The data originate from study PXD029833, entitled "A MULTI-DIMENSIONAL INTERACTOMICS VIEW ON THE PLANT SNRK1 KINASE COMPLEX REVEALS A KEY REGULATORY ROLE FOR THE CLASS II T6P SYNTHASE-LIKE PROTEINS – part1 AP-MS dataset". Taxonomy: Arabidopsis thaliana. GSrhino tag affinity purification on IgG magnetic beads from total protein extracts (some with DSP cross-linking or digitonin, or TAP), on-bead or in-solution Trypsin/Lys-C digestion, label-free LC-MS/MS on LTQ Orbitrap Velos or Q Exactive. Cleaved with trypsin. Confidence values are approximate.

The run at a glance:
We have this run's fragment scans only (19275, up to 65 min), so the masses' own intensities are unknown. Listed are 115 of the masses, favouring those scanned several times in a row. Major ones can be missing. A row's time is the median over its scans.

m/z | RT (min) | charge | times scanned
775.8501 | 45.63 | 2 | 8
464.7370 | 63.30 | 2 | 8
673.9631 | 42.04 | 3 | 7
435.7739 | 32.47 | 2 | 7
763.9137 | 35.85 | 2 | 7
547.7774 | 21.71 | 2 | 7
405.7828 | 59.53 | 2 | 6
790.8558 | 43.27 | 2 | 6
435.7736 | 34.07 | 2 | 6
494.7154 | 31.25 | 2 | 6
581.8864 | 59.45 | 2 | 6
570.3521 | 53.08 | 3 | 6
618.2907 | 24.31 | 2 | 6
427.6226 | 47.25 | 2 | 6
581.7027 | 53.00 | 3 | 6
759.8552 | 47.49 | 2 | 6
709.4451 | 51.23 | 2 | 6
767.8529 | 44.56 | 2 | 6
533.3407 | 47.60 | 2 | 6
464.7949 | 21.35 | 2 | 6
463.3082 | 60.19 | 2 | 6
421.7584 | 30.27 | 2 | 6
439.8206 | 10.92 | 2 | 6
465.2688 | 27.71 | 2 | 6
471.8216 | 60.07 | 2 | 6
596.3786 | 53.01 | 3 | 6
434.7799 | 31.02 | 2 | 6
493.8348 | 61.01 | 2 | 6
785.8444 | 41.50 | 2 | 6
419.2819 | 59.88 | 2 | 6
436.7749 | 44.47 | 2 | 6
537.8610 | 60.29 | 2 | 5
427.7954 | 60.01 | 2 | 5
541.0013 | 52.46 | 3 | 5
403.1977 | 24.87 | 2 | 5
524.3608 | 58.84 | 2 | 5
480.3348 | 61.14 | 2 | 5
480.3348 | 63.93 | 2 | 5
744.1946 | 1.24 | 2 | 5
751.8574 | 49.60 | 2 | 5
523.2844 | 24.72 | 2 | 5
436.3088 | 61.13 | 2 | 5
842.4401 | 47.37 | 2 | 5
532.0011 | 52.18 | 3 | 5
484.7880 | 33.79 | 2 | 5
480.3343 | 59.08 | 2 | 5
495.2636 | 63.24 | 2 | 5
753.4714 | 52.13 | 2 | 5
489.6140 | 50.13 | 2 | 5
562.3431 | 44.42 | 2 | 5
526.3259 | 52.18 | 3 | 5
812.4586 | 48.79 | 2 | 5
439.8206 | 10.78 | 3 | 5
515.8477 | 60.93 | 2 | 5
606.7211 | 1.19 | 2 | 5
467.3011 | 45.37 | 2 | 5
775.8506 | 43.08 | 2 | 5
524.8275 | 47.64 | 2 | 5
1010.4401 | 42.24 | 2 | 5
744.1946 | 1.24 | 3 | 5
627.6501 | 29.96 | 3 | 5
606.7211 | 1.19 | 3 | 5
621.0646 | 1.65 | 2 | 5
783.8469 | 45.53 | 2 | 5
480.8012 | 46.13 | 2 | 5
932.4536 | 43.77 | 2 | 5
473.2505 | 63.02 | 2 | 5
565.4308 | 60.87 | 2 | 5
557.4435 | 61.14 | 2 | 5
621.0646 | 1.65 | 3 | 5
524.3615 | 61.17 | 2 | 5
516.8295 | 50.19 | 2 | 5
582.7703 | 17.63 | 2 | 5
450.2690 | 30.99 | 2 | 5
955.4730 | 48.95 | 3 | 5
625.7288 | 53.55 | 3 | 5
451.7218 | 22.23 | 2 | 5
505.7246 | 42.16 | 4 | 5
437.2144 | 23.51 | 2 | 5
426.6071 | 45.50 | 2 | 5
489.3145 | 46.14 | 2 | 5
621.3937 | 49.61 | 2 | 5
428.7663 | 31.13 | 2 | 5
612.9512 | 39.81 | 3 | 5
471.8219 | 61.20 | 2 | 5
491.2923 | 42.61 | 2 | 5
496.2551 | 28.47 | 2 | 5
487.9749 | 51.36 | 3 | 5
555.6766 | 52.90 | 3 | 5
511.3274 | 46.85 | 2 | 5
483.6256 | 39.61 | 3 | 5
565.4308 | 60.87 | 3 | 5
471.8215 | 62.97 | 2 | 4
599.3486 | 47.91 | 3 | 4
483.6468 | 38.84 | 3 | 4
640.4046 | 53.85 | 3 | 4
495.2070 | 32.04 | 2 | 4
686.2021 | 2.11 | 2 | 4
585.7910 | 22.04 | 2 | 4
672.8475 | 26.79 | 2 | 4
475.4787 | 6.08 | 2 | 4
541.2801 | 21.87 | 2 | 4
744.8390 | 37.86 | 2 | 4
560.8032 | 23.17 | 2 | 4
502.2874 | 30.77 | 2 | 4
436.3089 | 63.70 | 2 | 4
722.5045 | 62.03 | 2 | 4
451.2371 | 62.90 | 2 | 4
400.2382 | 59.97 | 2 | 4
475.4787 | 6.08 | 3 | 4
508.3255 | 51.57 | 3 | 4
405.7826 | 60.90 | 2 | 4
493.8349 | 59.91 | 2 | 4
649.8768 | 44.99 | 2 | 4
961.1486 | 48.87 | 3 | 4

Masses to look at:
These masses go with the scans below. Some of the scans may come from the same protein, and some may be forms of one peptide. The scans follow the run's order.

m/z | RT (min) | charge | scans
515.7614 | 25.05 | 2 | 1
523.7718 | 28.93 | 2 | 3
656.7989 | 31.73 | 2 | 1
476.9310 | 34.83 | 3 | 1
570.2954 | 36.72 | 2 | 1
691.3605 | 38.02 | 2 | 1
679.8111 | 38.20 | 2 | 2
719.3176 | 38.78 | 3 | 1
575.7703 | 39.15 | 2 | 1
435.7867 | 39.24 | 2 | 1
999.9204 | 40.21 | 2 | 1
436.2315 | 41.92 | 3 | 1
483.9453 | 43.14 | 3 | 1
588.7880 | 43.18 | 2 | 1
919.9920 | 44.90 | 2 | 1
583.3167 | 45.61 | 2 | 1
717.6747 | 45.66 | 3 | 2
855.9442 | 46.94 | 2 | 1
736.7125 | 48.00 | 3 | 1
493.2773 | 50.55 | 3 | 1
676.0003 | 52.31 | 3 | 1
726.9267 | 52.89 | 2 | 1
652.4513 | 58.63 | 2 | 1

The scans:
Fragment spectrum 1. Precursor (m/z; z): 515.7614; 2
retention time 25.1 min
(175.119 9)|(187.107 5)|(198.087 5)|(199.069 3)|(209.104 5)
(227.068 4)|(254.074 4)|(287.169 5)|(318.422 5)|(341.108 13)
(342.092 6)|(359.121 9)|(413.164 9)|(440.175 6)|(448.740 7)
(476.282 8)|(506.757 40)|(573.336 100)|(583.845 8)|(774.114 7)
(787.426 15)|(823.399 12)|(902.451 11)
Fragment annotation: 175.119 y1 | 476.282 y4 | 573.336 y5 | 287.169 y5(2+) | 787.426 y7 | 902.451 y8 | 359.121 b3 | 227.068 b2-NH3 | 341.108 b3-H2O | 342.092 b3-NH3 | 440.175 b4-H2O | 506.757 prec-H2O(2+)
What it could be:
1. QDDVPSTLR	99%
Protein: Uncharacterized protein (At2g45520, A0A178VWY9)

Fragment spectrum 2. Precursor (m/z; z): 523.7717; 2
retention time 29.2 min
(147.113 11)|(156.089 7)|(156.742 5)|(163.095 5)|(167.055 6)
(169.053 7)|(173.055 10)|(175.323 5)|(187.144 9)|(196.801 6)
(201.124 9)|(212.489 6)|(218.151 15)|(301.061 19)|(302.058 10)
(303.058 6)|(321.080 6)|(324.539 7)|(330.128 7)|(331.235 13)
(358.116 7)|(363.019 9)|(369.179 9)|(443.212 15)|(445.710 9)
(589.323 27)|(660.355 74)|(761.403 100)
Fragment annotation: 147.113 y1 | 218.151 y2 | 331.235 y3 | 589.323 y5 | 660.355 y6 | 761.403 y7 | 173.055 b2 | 201.124 y2-NH3 | 369.179 b4-H2O | 330.128 internal-AEE | 443.212 internal-AEEL
What it could be:
1. GDLTAEELAK	99%
Protein: H/ACA ribonucleoprotein complex subunit 2-like protein (At5g08180, Q9LEY9)

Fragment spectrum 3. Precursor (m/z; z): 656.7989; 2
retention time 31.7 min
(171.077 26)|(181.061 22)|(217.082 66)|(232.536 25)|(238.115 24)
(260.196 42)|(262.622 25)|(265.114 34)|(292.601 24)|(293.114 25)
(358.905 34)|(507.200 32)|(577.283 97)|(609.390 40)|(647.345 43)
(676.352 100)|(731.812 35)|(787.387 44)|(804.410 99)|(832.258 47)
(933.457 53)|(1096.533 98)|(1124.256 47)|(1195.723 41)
Fragment annotation: 260.196 y2 | 577.283 y5 | 676.352 y6 | 804.410 y7 | 933.457 y8 | 217.082 b2 | 787.387 y7-NH3 | 293.114 internal-YE
What it could be:
1. TDYEQVSDDIK	99%
Protein: H/ACA ribonucleoprotein complex subunit 2-like protein (At5g08180, Q9LEY9)

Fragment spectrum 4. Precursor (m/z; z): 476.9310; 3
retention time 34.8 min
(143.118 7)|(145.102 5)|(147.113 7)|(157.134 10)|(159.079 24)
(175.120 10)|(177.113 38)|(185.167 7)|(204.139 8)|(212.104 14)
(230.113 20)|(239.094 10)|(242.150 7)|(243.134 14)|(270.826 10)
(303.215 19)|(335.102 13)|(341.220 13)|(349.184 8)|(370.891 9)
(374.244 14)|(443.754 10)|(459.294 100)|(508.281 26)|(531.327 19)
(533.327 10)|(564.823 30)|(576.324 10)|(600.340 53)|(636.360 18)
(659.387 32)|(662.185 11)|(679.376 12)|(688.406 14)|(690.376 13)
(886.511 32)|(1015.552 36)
Fragment annotation: 147.113 y1 | 303.215 y2 | 531.327 y4 | 659.387 y5 | 886.511 y7 | 443.754 y7(2+) | 1015.552 y8 | 508.281 y8(2+) | 564.823 y9(2+) | 600.340 y10(2+) | 679.376 y12(2+) | 159.079 b2 | 230.113 b3 | 212.104 b3-H2O | 242.150 internal-LQ | 243.134 internal-LE
What it could be:
1. ASAALENLQLDRK	99%
Protein: Protein TONNEAU 1a (TON1A, Q9FQ25)

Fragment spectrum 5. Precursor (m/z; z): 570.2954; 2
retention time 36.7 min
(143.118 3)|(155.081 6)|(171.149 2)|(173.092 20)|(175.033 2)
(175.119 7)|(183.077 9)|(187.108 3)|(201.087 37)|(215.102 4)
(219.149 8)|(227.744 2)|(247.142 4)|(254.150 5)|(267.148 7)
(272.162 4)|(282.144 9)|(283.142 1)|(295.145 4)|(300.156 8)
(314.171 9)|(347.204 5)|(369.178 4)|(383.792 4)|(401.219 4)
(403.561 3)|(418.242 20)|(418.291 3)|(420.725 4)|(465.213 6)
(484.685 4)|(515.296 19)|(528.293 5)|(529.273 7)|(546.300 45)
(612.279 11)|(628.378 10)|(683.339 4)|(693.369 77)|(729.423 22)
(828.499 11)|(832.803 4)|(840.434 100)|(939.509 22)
Fragment annotation: 175.119 y1 | 347.204 y3 | 418.242 y4 | 546.300 y5 | 693.369 y6 | 840.434 y7 | 420.725 y7(2+) | 939.509 y8 | 201.087 b2 | 300.156 b3 | 401.219 y4-NH3 | 528.293 y5-H2O | 529.273 y5-NH3 | 183.077 b2-H2O | 282.144 b3-H2O | 173.092 a2 | 272.162 a3 | 219.149 internal-VF-CO | 247.142 internal-VF | 267.148 internal-FF-CO | 295.145 internal-FF
What it could be:
1. EAVFFQATAR	99%
Protein: DNA-directed RNA polymerases II, IV and V subunit 9A (NRPB9A, Q6NLH0) (or a close relative)

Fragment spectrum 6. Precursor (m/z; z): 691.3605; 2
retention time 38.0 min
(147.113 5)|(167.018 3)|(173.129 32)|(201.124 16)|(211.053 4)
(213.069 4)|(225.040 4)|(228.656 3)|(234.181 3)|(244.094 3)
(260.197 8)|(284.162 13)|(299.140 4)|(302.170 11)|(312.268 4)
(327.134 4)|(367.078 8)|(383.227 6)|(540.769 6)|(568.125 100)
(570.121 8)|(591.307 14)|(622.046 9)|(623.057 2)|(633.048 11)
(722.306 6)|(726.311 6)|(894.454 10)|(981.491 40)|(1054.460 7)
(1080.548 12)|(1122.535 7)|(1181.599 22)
Fragment annotation: 147.113 y1 | 260.197 y2 | 894.454 y7 | 981.491 y8 | 1080.548 y9 | 1181.599 y10 | 591.307 y10(2+) | 201.124 b2 | 302.170 b3 | 1122.535 b10 | 284.162 b3-H2O | 383.227 b4-H2O | 173.129 a2
What it could be:
1. SLTVSFDEKDLK	98%
Protein: Ribosomal RNA-processing protein 17 (At1g11240, A0A654E8Y1)

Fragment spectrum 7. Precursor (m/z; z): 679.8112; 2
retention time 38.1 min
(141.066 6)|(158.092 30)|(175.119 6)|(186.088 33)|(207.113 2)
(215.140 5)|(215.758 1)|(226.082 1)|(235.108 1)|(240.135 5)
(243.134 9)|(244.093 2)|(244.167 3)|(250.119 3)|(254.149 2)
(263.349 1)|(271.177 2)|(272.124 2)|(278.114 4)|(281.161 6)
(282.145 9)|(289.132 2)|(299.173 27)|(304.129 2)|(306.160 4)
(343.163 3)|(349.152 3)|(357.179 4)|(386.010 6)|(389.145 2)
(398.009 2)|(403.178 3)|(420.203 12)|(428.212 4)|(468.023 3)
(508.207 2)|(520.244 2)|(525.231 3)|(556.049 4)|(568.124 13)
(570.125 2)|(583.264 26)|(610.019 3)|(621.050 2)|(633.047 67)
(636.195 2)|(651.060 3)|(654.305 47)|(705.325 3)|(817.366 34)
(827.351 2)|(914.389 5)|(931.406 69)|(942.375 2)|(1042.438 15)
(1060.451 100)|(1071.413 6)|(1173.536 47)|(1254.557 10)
Fragment annotation: 175.119 y1 | 306.160 y2 | 420.203 y3 | 583.264 y4 | 654.305 y5 | 817.366 y6 | 931.406 y7 | 1060.451 y8 | 1173.536 y9 | 186.088 b2 | 299.173 b3 | 428.212 b4 | 705.325 b6 | 289.132 y2-NH3 | 403.178 y3-NH3 | 914.389 y7-NH3 | 1042.438 y8-H2O | 281.161 b3-H2O | 282.145 b3-NH3 | 525.231 b5-NH3 | 158.092 a2 | 271.177 a3 | 207.113 internal-YA-CO | 215.140 internal-LE-CO | 226.082 internal-EN-H2O | 235.108 internal-YA | 243.134 internal-LE | 244.093 internal-EN | 250.119 internal-NY-CO | 278.114 internal-NY | 349.152 internal-NYA | 357.179 internal-LEN | 520.244 internal-LENY
What it could be:
1. NALENYAYNMR	99%
Protein: Heat shock 70 kDa protein 1 (HSP70-1, P22953) (or a close relative)

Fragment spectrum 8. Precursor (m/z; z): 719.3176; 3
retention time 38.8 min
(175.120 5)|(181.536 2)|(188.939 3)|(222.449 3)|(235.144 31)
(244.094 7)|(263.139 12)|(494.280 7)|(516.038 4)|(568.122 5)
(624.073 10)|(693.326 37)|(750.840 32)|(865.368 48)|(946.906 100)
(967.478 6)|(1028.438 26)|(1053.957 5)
Fragment annotation: 175.120 y1 | 494.280 y3 | 693.326 y11(2+) | 750.840 y12(2+) | 865.368 y14(2+) | 946.906 y15(2+) | 1028.438 y16(2+) | 263.139 b2 | 235.144 a2 | 244.094 internal-EN
What it could be:
1. VYYNDDGFELSENDYRR via the M+1 peak	90%
Protein: FCS-Like Zinc finger 13 (FLZ13, Q8GRN0)

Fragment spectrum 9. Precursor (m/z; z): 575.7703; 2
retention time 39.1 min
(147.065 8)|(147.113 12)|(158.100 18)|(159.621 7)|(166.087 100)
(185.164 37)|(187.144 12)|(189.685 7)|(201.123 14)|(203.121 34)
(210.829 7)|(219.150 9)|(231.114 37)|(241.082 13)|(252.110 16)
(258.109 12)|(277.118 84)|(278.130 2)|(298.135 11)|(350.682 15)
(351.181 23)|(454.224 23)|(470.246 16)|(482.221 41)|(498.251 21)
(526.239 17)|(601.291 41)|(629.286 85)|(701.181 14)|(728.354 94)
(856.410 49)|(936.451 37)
Fragment annotation: 166.087 y1 | 231.114 b2 | 482.221 b4 | 629.286 b5 | 728.354 b6 | 856.410 b7 | 277.118 y2-H2O | 203.121 a2 | 454.224 a4 | 601.291 a5 | 252.110 internal-NH | 258.109 internal-QE
What it could be:
1. MVNHFVQEF	99%
Protein: Heat shock 70 kDa protein 1 (HSP70-1, P22953) (or a close relative)

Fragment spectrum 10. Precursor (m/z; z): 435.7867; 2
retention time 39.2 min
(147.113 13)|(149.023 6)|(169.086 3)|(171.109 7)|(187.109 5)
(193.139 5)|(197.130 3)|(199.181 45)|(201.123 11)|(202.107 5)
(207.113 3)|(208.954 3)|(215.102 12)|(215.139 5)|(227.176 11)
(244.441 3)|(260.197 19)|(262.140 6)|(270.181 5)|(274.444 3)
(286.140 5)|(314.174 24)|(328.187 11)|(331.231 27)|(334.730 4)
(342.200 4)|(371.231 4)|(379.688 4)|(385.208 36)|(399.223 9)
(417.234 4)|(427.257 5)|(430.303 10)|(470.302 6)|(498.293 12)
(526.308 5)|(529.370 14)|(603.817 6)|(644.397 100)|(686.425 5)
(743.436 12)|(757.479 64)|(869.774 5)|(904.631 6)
Fragment annotation: 147.113 y1 | 260.197 y2 | 331.231 y3 | 430.303 y4 | 529.370 y5 | 644.397 y6 | 757.479 y7 | 227.176 b2 | 342.200 b3 | 199.181 a2 | 187.109 internal-DV-CO | 215.102 internal-DV | 270.181 internal-VVA | 328.187 internal-LDV | 385.208 internal-DVVA | 427.257 internal-LDVV
What it could be:
1. ILDVVALK	90%
Protein: U2 small nuclear ribonucleoprotein B'' (U2B'', O22922) (or a close relative)

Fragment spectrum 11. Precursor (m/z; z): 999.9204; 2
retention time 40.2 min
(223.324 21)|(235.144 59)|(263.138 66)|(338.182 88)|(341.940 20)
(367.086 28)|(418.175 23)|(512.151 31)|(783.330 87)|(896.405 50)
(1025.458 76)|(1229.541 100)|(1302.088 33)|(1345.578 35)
Fragment annotation: 338.182 y2 | 783.330 y6 | 896.405 y7 | 1025.458 y8 | 1229.541 y10 | 263.138 b2 | 235.144 a2
What it could be:
1. VYYNDDGFELSENDYR	90%
Protein: FCS-Like Zinc finger 13 (FLZ13, Q8GRN0)

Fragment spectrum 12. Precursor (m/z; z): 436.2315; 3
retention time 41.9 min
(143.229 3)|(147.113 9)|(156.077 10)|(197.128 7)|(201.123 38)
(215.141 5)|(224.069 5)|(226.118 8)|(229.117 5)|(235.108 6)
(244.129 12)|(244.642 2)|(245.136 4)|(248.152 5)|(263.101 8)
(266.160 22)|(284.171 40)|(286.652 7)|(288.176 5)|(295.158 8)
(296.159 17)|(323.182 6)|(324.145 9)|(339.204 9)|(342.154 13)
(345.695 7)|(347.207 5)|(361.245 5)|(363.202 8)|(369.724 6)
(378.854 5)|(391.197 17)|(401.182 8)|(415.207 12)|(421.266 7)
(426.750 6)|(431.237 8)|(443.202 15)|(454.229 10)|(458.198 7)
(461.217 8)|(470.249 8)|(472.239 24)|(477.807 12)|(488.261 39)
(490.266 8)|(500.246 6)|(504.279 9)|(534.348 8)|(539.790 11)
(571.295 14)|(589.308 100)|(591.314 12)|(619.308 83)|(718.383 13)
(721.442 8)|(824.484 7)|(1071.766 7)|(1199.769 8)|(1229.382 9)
Fragment annotation: 147.113 y1 | 284.171 y2 | 431.237 y3 | 488.261 y4 | 589.308 y5 | 295.158 y5(2+) | 539.790 y9(2+) | 229.117 b2 | 472.239 b4 | 619.308 b5 | 718.383 b6 | 266.160 y2-H2O | 470.249 y4-H2O | 571.295 y5-H2O | 339.204 b3-H2O | 454.229 b4-H2O | 201.123 a2 | 591.314 a5 | 235.108 internal-DF-CO | 244.129 internal-KD | 263.101 internal-DF | 342.154 internal-GFH | 391.197 internal-KDF | 443.202 internal-TGFH | 490.266 internal-KDFV | 504.279 internal-LKDF
What it could be:
1. DLKDFVTGFHK	99%
Protein: Ribosomal RNA-processing protein 17 (At1g11240, A0A654E8Y1)

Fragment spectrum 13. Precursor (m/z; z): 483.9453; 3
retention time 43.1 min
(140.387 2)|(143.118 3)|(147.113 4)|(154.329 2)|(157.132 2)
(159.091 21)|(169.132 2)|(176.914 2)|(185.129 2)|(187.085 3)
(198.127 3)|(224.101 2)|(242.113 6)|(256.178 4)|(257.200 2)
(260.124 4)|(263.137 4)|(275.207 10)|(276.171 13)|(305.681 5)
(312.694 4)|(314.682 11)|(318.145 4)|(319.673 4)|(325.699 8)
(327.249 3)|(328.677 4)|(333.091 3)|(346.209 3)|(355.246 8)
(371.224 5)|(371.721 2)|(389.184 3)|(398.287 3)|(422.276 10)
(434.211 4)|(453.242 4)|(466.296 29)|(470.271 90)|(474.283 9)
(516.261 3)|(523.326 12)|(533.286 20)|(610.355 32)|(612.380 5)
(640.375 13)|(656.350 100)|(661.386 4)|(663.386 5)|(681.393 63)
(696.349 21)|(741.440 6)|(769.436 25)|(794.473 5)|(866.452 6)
Fragment annotation: 147.113 y1 | 275.207 y2 | 422.276 y3 | 523.326 y4 | 610.355 y5 | 305.681 y5(2+) | 681.393 y6 | 794.473 y7 | 256.178 b2 | 355.246 b3 | 470.271 b4 | 656.350 b5 | 328.677 b5(2+) | 769.436 b6 | 663.386 y6-H2O | 453.242 b4-NH3 | 319.673 b5-H2O(2+) | 327.249 a3 | 741.440 a6 | 157.132 internal-LA-CO | 185.129 internal-LA | 242.113 internal-AST-H2O | 260.124 internal-AST | 276.171 internal-FK | 159.091 immonium W
What it could be:
1. RVVDWLASTFKK	99%
Protein: Heat shock 70 kDa protein 7, chloroplastic (HSP70-7, Q9LTX9)

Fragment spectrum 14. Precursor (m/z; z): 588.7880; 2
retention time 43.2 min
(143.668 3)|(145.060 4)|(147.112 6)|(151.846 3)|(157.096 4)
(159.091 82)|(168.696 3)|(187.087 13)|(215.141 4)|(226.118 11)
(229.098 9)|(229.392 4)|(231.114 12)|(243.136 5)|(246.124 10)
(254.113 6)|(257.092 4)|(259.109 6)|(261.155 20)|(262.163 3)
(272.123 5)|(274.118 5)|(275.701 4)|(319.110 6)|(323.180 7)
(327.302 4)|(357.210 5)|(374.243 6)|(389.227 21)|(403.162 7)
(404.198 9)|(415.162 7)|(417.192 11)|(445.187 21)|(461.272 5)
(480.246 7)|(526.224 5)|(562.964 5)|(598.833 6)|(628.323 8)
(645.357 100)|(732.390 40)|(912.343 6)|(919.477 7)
Fragment annotation: 147.112 y1 | 261.155 y2 | 374.243 y3 | 461.272 y4 | 645.357 y6 | 323.180 y6(2+) | 732.390 y7 | 259.109 b2 | 445.187 b3 | 357.210 y3-NH3 | 628.323 y6-NH3 | 231.114 a2 | 417.192 a3 | 246.124 internal-WS-CO | 254.113 internal-SPS-H2O | 272.123 internal-SPS | 274.118 internal-WS | 159.091 immonium W
What it could be:
1. (pyro)-QFWSPSSINK	99%
Protein: Protein-L-isoaspartate O-methyltransferase 1 (PIMT1, Q42539)

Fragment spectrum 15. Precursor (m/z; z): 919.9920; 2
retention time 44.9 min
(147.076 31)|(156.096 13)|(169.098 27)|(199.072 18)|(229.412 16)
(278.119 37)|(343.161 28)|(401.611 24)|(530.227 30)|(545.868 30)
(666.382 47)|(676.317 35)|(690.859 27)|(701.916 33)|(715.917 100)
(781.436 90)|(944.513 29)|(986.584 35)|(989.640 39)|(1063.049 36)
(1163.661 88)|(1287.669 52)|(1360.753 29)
Fragment annotation: 147.076 y1 | 278.119 y2 | 676.317 y6 | 1163.661 b11 | 666.382 b13(2+) | 715.917 b14(2+) | 781.436 b15(2+) | 169.098 b2-NH3
What it could be:
1. KGWTARPGVPIPAVMMQ	90%
Protein: Uncharacterized protein (At2g45520, A0A178VWY9)

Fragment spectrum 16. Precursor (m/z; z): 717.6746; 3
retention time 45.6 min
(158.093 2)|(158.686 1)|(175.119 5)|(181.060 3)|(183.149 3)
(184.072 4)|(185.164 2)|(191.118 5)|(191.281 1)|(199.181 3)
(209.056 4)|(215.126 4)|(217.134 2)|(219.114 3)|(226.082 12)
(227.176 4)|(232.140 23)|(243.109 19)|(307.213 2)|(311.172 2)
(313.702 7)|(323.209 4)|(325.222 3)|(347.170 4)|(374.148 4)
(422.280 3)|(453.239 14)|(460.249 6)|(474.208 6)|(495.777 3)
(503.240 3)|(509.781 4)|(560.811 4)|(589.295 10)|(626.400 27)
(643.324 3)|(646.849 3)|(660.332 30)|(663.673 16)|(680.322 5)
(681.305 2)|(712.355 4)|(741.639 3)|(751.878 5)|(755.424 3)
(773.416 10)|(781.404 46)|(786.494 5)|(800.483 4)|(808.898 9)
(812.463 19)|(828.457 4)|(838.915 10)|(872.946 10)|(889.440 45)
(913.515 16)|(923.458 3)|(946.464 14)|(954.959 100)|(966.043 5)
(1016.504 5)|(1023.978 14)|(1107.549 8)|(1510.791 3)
Fragment annotation: 175.119 y1 | 232.140 y2 | 347.170 y3 | 460.249 y4 | 589.295 y5 | 660.332 y6 | 773.416 y7 | 1016.504 y9 | 781.404 y13(2+) | 838.915 y14(2+) | 889.440 y15(2+) | 954.959 y16(2+) | 243.109 b2 | 374.148 b3 | 158.093 y1-NH3 | 226.082 b2-NH3
What it could be:
1. NQMTDLRFENELAEIDGR	99%
Protein: Uncharacterized protein (At2g45520, A0A178VWY9)

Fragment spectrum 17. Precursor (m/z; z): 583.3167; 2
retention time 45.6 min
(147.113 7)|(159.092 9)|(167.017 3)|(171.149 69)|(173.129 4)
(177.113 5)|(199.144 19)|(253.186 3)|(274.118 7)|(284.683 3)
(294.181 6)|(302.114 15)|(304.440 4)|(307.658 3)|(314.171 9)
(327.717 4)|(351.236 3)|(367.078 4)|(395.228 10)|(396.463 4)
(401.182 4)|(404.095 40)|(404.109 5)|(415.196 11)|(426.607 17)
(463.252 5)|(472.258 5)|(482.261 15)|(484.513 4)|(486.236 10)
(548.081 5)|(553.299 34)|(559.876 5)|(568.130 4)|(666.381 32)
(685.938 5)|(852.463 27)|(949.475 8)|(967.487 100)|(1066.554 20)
Fragment annotation: 147.113 y1 | 294.181 y2 | 395.228 y3 | 482.261 y4 | 553.299 y5 | 666.381 y6 | 852.463 y7 | 967.487 y8 | 1066.554 y9 | 199.144 b2 | 314.171 b3 | 949.475 y8-H2O | 171.149 a2 | 274.118 internal-DW-CO | 302.114 internal-DW | 401.182 internal-VDW | 415.196 internal-DWL | 486.236 internal-DWLA | 159.092 immonium W
What it could be:
1. VVDWLASTFK	99%
Protein: Heat shock 70 kDa protein 7, chloroplastic (HSP70-7, Q9LTX9)

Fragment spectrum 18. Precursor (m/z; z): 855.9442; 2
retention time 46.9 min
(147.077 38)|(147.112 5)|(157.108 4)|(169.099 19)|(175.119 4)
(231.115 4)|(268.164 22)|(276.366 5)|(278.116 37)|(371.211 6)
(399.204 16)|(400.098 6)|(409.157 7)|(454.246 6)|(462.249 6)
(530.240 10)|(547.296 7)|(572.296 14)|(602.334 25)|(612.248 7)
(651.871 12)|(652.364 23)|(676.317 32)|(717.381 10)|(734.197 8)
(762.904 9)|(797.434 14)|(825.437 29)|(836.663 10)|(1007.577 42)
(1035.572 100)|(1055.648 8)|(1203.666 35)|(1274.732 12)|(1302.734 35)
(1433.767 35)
Relative to scan 15, this peptide measures about 128.10 Da lighter. Shared peaks include that scan's y1, y2 and y6. Moved by the same mass, divided by the ion's charge: that scan's b11 to 1035.572 (b10 here), b13(2+) to 602.334 (b12(2+) here), b14(2+) to 651.871 (b13(2+) here), b15(2+) to 717.381 (b14(2+) here).
Fragment annotation: 147.077 y1 | 278.116 y2 | 409.157 y3 | 676.317 y6 | 572.296 b5 | 825.437 b8 | 1035.572 b10 | 1203.666 b12 | 602.334 b12(2+) | 1302.734 b13 | 651.871 b13(2+) | 1433.767 b14 | 717.381 b14(2+) | 1007.577 a10 | 1274.732 a13 | 169.099 internal-PA | 231.115 internal-VM | 268.164 internal-PAV | 399.204 internal-PAVM
What it could be:
1. GWTARPGVPIPAVMMQ	90%
Protein: Uncharacterized protein (At2g45520, A0A178VWY9)

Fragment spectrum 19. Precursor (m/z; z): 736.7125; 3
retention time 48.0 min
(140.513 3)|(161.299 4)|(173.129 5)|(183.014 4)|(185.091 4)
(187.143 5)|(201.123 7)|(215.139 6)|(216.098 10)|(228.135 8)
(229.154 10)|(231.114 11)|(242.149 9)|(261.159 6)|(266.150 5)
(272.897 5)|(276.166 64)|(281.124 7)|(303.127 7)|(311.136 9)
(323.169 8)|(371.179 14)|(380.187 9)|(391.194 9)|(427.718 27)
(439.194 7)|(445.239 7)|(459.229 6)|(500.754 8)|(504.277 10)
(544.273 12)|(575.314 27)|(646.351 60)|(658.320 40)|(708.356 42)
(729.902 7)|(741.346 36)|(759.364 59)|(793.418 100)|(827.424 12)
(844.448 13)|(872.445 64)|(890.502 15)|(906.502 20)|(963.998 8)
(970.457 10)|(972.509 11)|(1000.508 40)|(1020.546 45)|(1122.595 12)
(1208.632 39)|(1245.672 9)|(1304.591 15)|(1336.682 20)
Fragment annotation: 276.166 y2 | 391.194 y3 | 504.277 y4 | 575.314 y5 | 646.351 y6 | 793.418 y7 | 906.502 y8 | 1020.546 y9 | 1208.632 y11 | 1336.682 y12 | 658.320 b6 | 759.364 b7 | 380.187 b7(2+) | 872.445 b8 | 1000.508 b9 | 500.754 b9(2+) | 544.273 b10(2+) | 708.356 b13(2+) | 445.239 y8-NH3(2+) | 741.346 b7-H2O | 371.179 b7-H2O(2+) | 427.718 b8-H2O(2+) | 844.448 a8 | 972.509 a9 | 173.129 internal-SI-CO | 187.143 internal-IT-CO | 201.123 internal-SI | 215.139 internal-IT | 216.098 internal-QS | 228.135 internal-NL | 242.149 internal-IQ | 261.159 internal-LF | 303.127 internal-STN
What it could be:
1. RDEGSITIQSTNLFAALDTR	99%
Protein: Expressed protein (At2g25670, Q9SL96)

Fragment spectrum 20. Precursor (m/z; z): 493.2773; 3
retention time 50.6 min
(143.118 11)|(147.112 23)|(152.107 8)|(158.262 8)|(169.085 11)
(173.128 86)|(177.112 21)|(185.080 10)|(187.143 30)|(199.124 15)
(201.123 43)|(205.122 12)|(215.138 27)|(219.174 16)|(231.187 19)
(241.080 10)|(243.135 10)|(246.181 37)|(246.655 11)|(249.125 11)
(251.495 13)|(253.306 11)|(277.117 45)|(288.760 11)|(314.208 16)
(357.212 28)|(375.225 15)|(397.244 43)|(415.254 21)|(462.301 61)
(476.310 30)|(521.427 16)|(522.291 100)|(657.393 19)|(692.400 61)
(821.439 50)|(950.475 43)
Fragment annotation: 147.112 y1 | 246.181 y2 | 375.225 y3 | 522.291 y4 | 692.400 y6 | 821.439 y7 | 950.475 y8 | 201.123 b2 | 314.208 b3 | 415.254 b4 | 357.212 y3-H2O | 397.244 b4-H2O | 173.128 a2 | 187.143 internal-LT-CO | 215.138 internal-LT | 243.135 internal-IE | 249.125 internal-FE-CO | 277.117 internal-FE
What it could be:
1. SLLTIEEGIFEVK	99%
Protein: Heat shock 70 kDa protein 1 (HSP70-1, P22953) (or a close relative)

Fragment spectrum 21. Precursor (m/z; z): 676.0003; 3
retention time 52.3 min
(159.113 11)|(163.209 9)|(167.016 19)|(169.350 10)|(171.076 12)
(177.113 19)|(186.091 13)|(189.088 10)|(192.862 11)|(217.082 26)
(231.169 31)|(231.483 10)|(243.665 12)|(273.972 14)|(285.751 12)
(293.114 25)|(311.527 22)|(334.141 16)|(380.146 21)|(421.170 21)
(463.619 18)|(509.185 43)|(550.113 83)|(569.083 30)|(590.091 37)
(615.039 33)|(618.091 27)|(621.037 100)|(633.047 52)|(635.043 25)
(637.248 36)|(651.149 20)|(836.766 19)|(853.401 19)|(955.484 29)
Fragment annotation: 231.169 y2 | 217.082 b2 | 380.146 b3 | 509.185 b4 | 637.248 b5 | 189.088 a2
What it could be:
1. TDYEQVSDDIKELATSVI	90%
Protein: H/ACA ribonucleoprotein complex subunit 2-like protein (At5g08180, Q9LEY9)

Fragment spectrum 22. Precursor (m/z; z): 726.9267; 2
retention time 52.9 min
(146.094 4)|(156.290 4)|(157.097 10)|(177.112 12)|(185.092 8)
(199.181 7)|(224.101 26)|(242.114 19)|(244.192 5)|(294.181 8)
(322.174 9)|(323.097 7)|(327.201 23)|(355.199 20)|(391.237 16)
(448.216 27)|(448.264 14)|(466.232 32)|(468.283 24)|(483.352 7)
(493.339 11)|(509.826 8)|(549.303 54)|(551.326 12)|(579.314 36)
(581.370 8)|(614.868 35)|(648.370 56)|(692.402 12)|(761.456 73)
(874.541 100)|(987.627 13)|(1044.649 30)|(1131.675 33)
Fragment annotation: 294.181 y2 | 391.237 y3 | 448.264 y4 | 549.303 y5 | 648.370 y6 | 761.456 y7 | 874.541 y8 | 987.627 y9 | 1044.649 y10 | 1131.675 y11 | 614.868 y12(2+) | 322.174 b3 | 466.232 b5 | 579.314 b6 | 692.402 b7 | 448.216 b5-H2O | 157.097 internal-PS-CO | 185.092 internal-PS | 224.101 internal-PSG-H2O | 242.114 internal-PSG | 355.199 internal-LPSG | 468.283 internal-PSGLL | 581.370 internal-PSGLLL
What it could be:
1. (pyro)-QLPSGLLLVTGPFK	99%
Protein: a variant or close relative of Large ribosomal subunit protein eL6y (RPL6B, Q9C9C6)

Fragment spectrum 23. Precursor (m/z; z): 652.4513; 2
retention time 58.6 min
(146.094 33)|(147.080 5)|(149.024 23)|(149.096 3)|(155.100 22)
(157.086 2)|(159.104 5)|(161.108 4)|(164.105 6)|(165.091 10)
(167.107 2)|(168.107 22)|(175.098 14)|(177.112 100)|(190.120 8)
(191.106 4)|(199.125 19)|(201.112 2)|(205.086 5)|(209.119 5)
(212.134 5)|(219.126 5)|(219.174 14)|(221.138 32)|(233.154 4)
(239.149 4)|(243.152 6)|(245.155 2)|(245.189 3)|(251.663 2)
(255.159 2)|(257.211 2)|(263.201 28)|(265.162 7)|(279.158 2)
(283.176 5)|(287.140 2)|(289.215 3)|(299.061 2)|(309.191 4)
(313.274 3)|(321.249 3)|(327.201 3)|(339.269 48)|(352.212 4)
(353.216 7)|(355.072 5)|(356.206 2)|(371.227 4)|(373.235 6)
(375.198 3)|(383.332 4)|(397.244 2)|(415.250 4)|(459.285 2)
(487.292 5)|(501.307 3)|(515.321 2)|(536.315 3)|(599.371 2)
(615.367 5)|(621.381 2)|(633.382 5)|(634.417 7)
Fragment annotation: no assignments
What it could be: none found

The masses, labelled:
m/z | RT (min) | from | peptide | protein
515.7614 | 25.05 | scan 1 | QDDVPSTLR | Uncharacterized protein (A0A178VWY9)
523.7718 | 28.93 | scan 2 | GDLTAEELAK | At5g08180
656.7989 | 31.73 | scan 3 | TDYEQVSDDIK | At5g08180
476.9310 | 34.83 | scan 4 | ASAALENLQLDRK | TON1A
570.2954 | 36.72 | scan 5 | EAVFFQATAR | NRPB9A (or a close relative)
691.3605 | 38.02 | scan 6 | SLTVSFDEKDLK | Ribosomal RNA-processing protein 17 (A0A654E8Y1)
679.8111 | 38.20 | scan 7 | NALENYAYNMR | HSP70-1 (or a close relative)
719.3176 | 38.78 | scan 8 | VYYNDDGFELSENDYRR via the M+1 peak | FLZ13
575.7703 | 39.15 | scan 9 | MVNHFVQEF | HSP70-1 (or a close relative)
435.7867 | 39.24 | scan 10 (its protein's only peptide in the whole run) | ILDVVALK | U2B'' (or a close relative) (rests on one peptide)
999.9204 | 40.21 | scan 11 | VYYNDDGFELSENDYR | FLZ13
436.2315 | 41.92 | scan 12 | DLKDFVTGFHK | Ribosomal RNA-processing protein 17 (A0A654E8Y1)
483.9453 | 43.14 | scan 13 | RVVDWLASTFKK | HSP70-7
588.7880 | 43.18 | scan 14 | (pyro)-QFWSPSSINK | PIMT1
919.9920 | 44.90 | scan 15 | KGWTARPGVPIPAVMMQ | Uncharacterized protein (A0A178VWY9)
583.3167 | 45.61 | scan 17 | VVDWLASTFK | HSP70-7
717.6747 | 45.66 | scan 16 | NQMTDLRFENELAEIDGR | Uncharacterized protein (A0A178VWY9)
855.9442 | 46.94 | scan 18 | GWTARPGVPIPAVMMQ | Uncharacterized protein (A0A178VWY9)
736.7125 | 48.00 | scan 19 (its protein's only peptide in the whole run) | RDEGSITIQSTNLFAALDTR | Expressed protein (Q9SL96) (rests on one peptide)
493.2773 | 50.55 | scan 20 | SLLTIEEGIFEVK | HSP70-1 (or a close relative)
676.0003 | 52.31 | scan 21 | TDYEQVSDDIKELATSVI | At5g08180
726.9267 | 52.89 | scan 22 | (pyro)-QLPSGLLLVTGPFK | a variant or close relative of RPL6B
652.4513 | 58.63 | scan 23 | unlabelled | -

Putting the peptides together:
- Scans 1, 15, 16 and 18: 4 peptides of Uncharacterized protein (At2g45520, A0A178VWY9). These scans cover residues 32-40, 93-110 and 189-205 of its 205 residues.
- Scans 2, 3 and 21: 3 peptides of H/ACA ribonucleoprotein complex subunit 2-like protein (At5g08180, Q9LEY9). These scans cover residues 127-136 and 139-156 of its 156 residues.
- Scans 6 and 12: 2 peptides of Ribosomal RNA-processing protein 17 (At1g11240, A0A654E8Y1). These scans cover residues 31-50 of its 200 residues.
- Scans 7, 9 and 20: 3 peptides of Heat shock 70 kDa protein 1 (HSP70-1, P22953). These scans cover residues 214-226, 243-251 and 546-556 of its 651 residues. Each could also come from a close relative.
- Scans 8 and 11: 2 peptides of FCS-Like Zinc finger 13 (FLZ13, Q8GRN0). These scans cover residues 109-125 of its 222 residues.
- Scans 13 and 17: 2 peptides of Heat shock 70 kDa protein 7, chloroplastic (HSP70-7, Q9LTX9). These scans cover residues 306-317 of its 718 residues.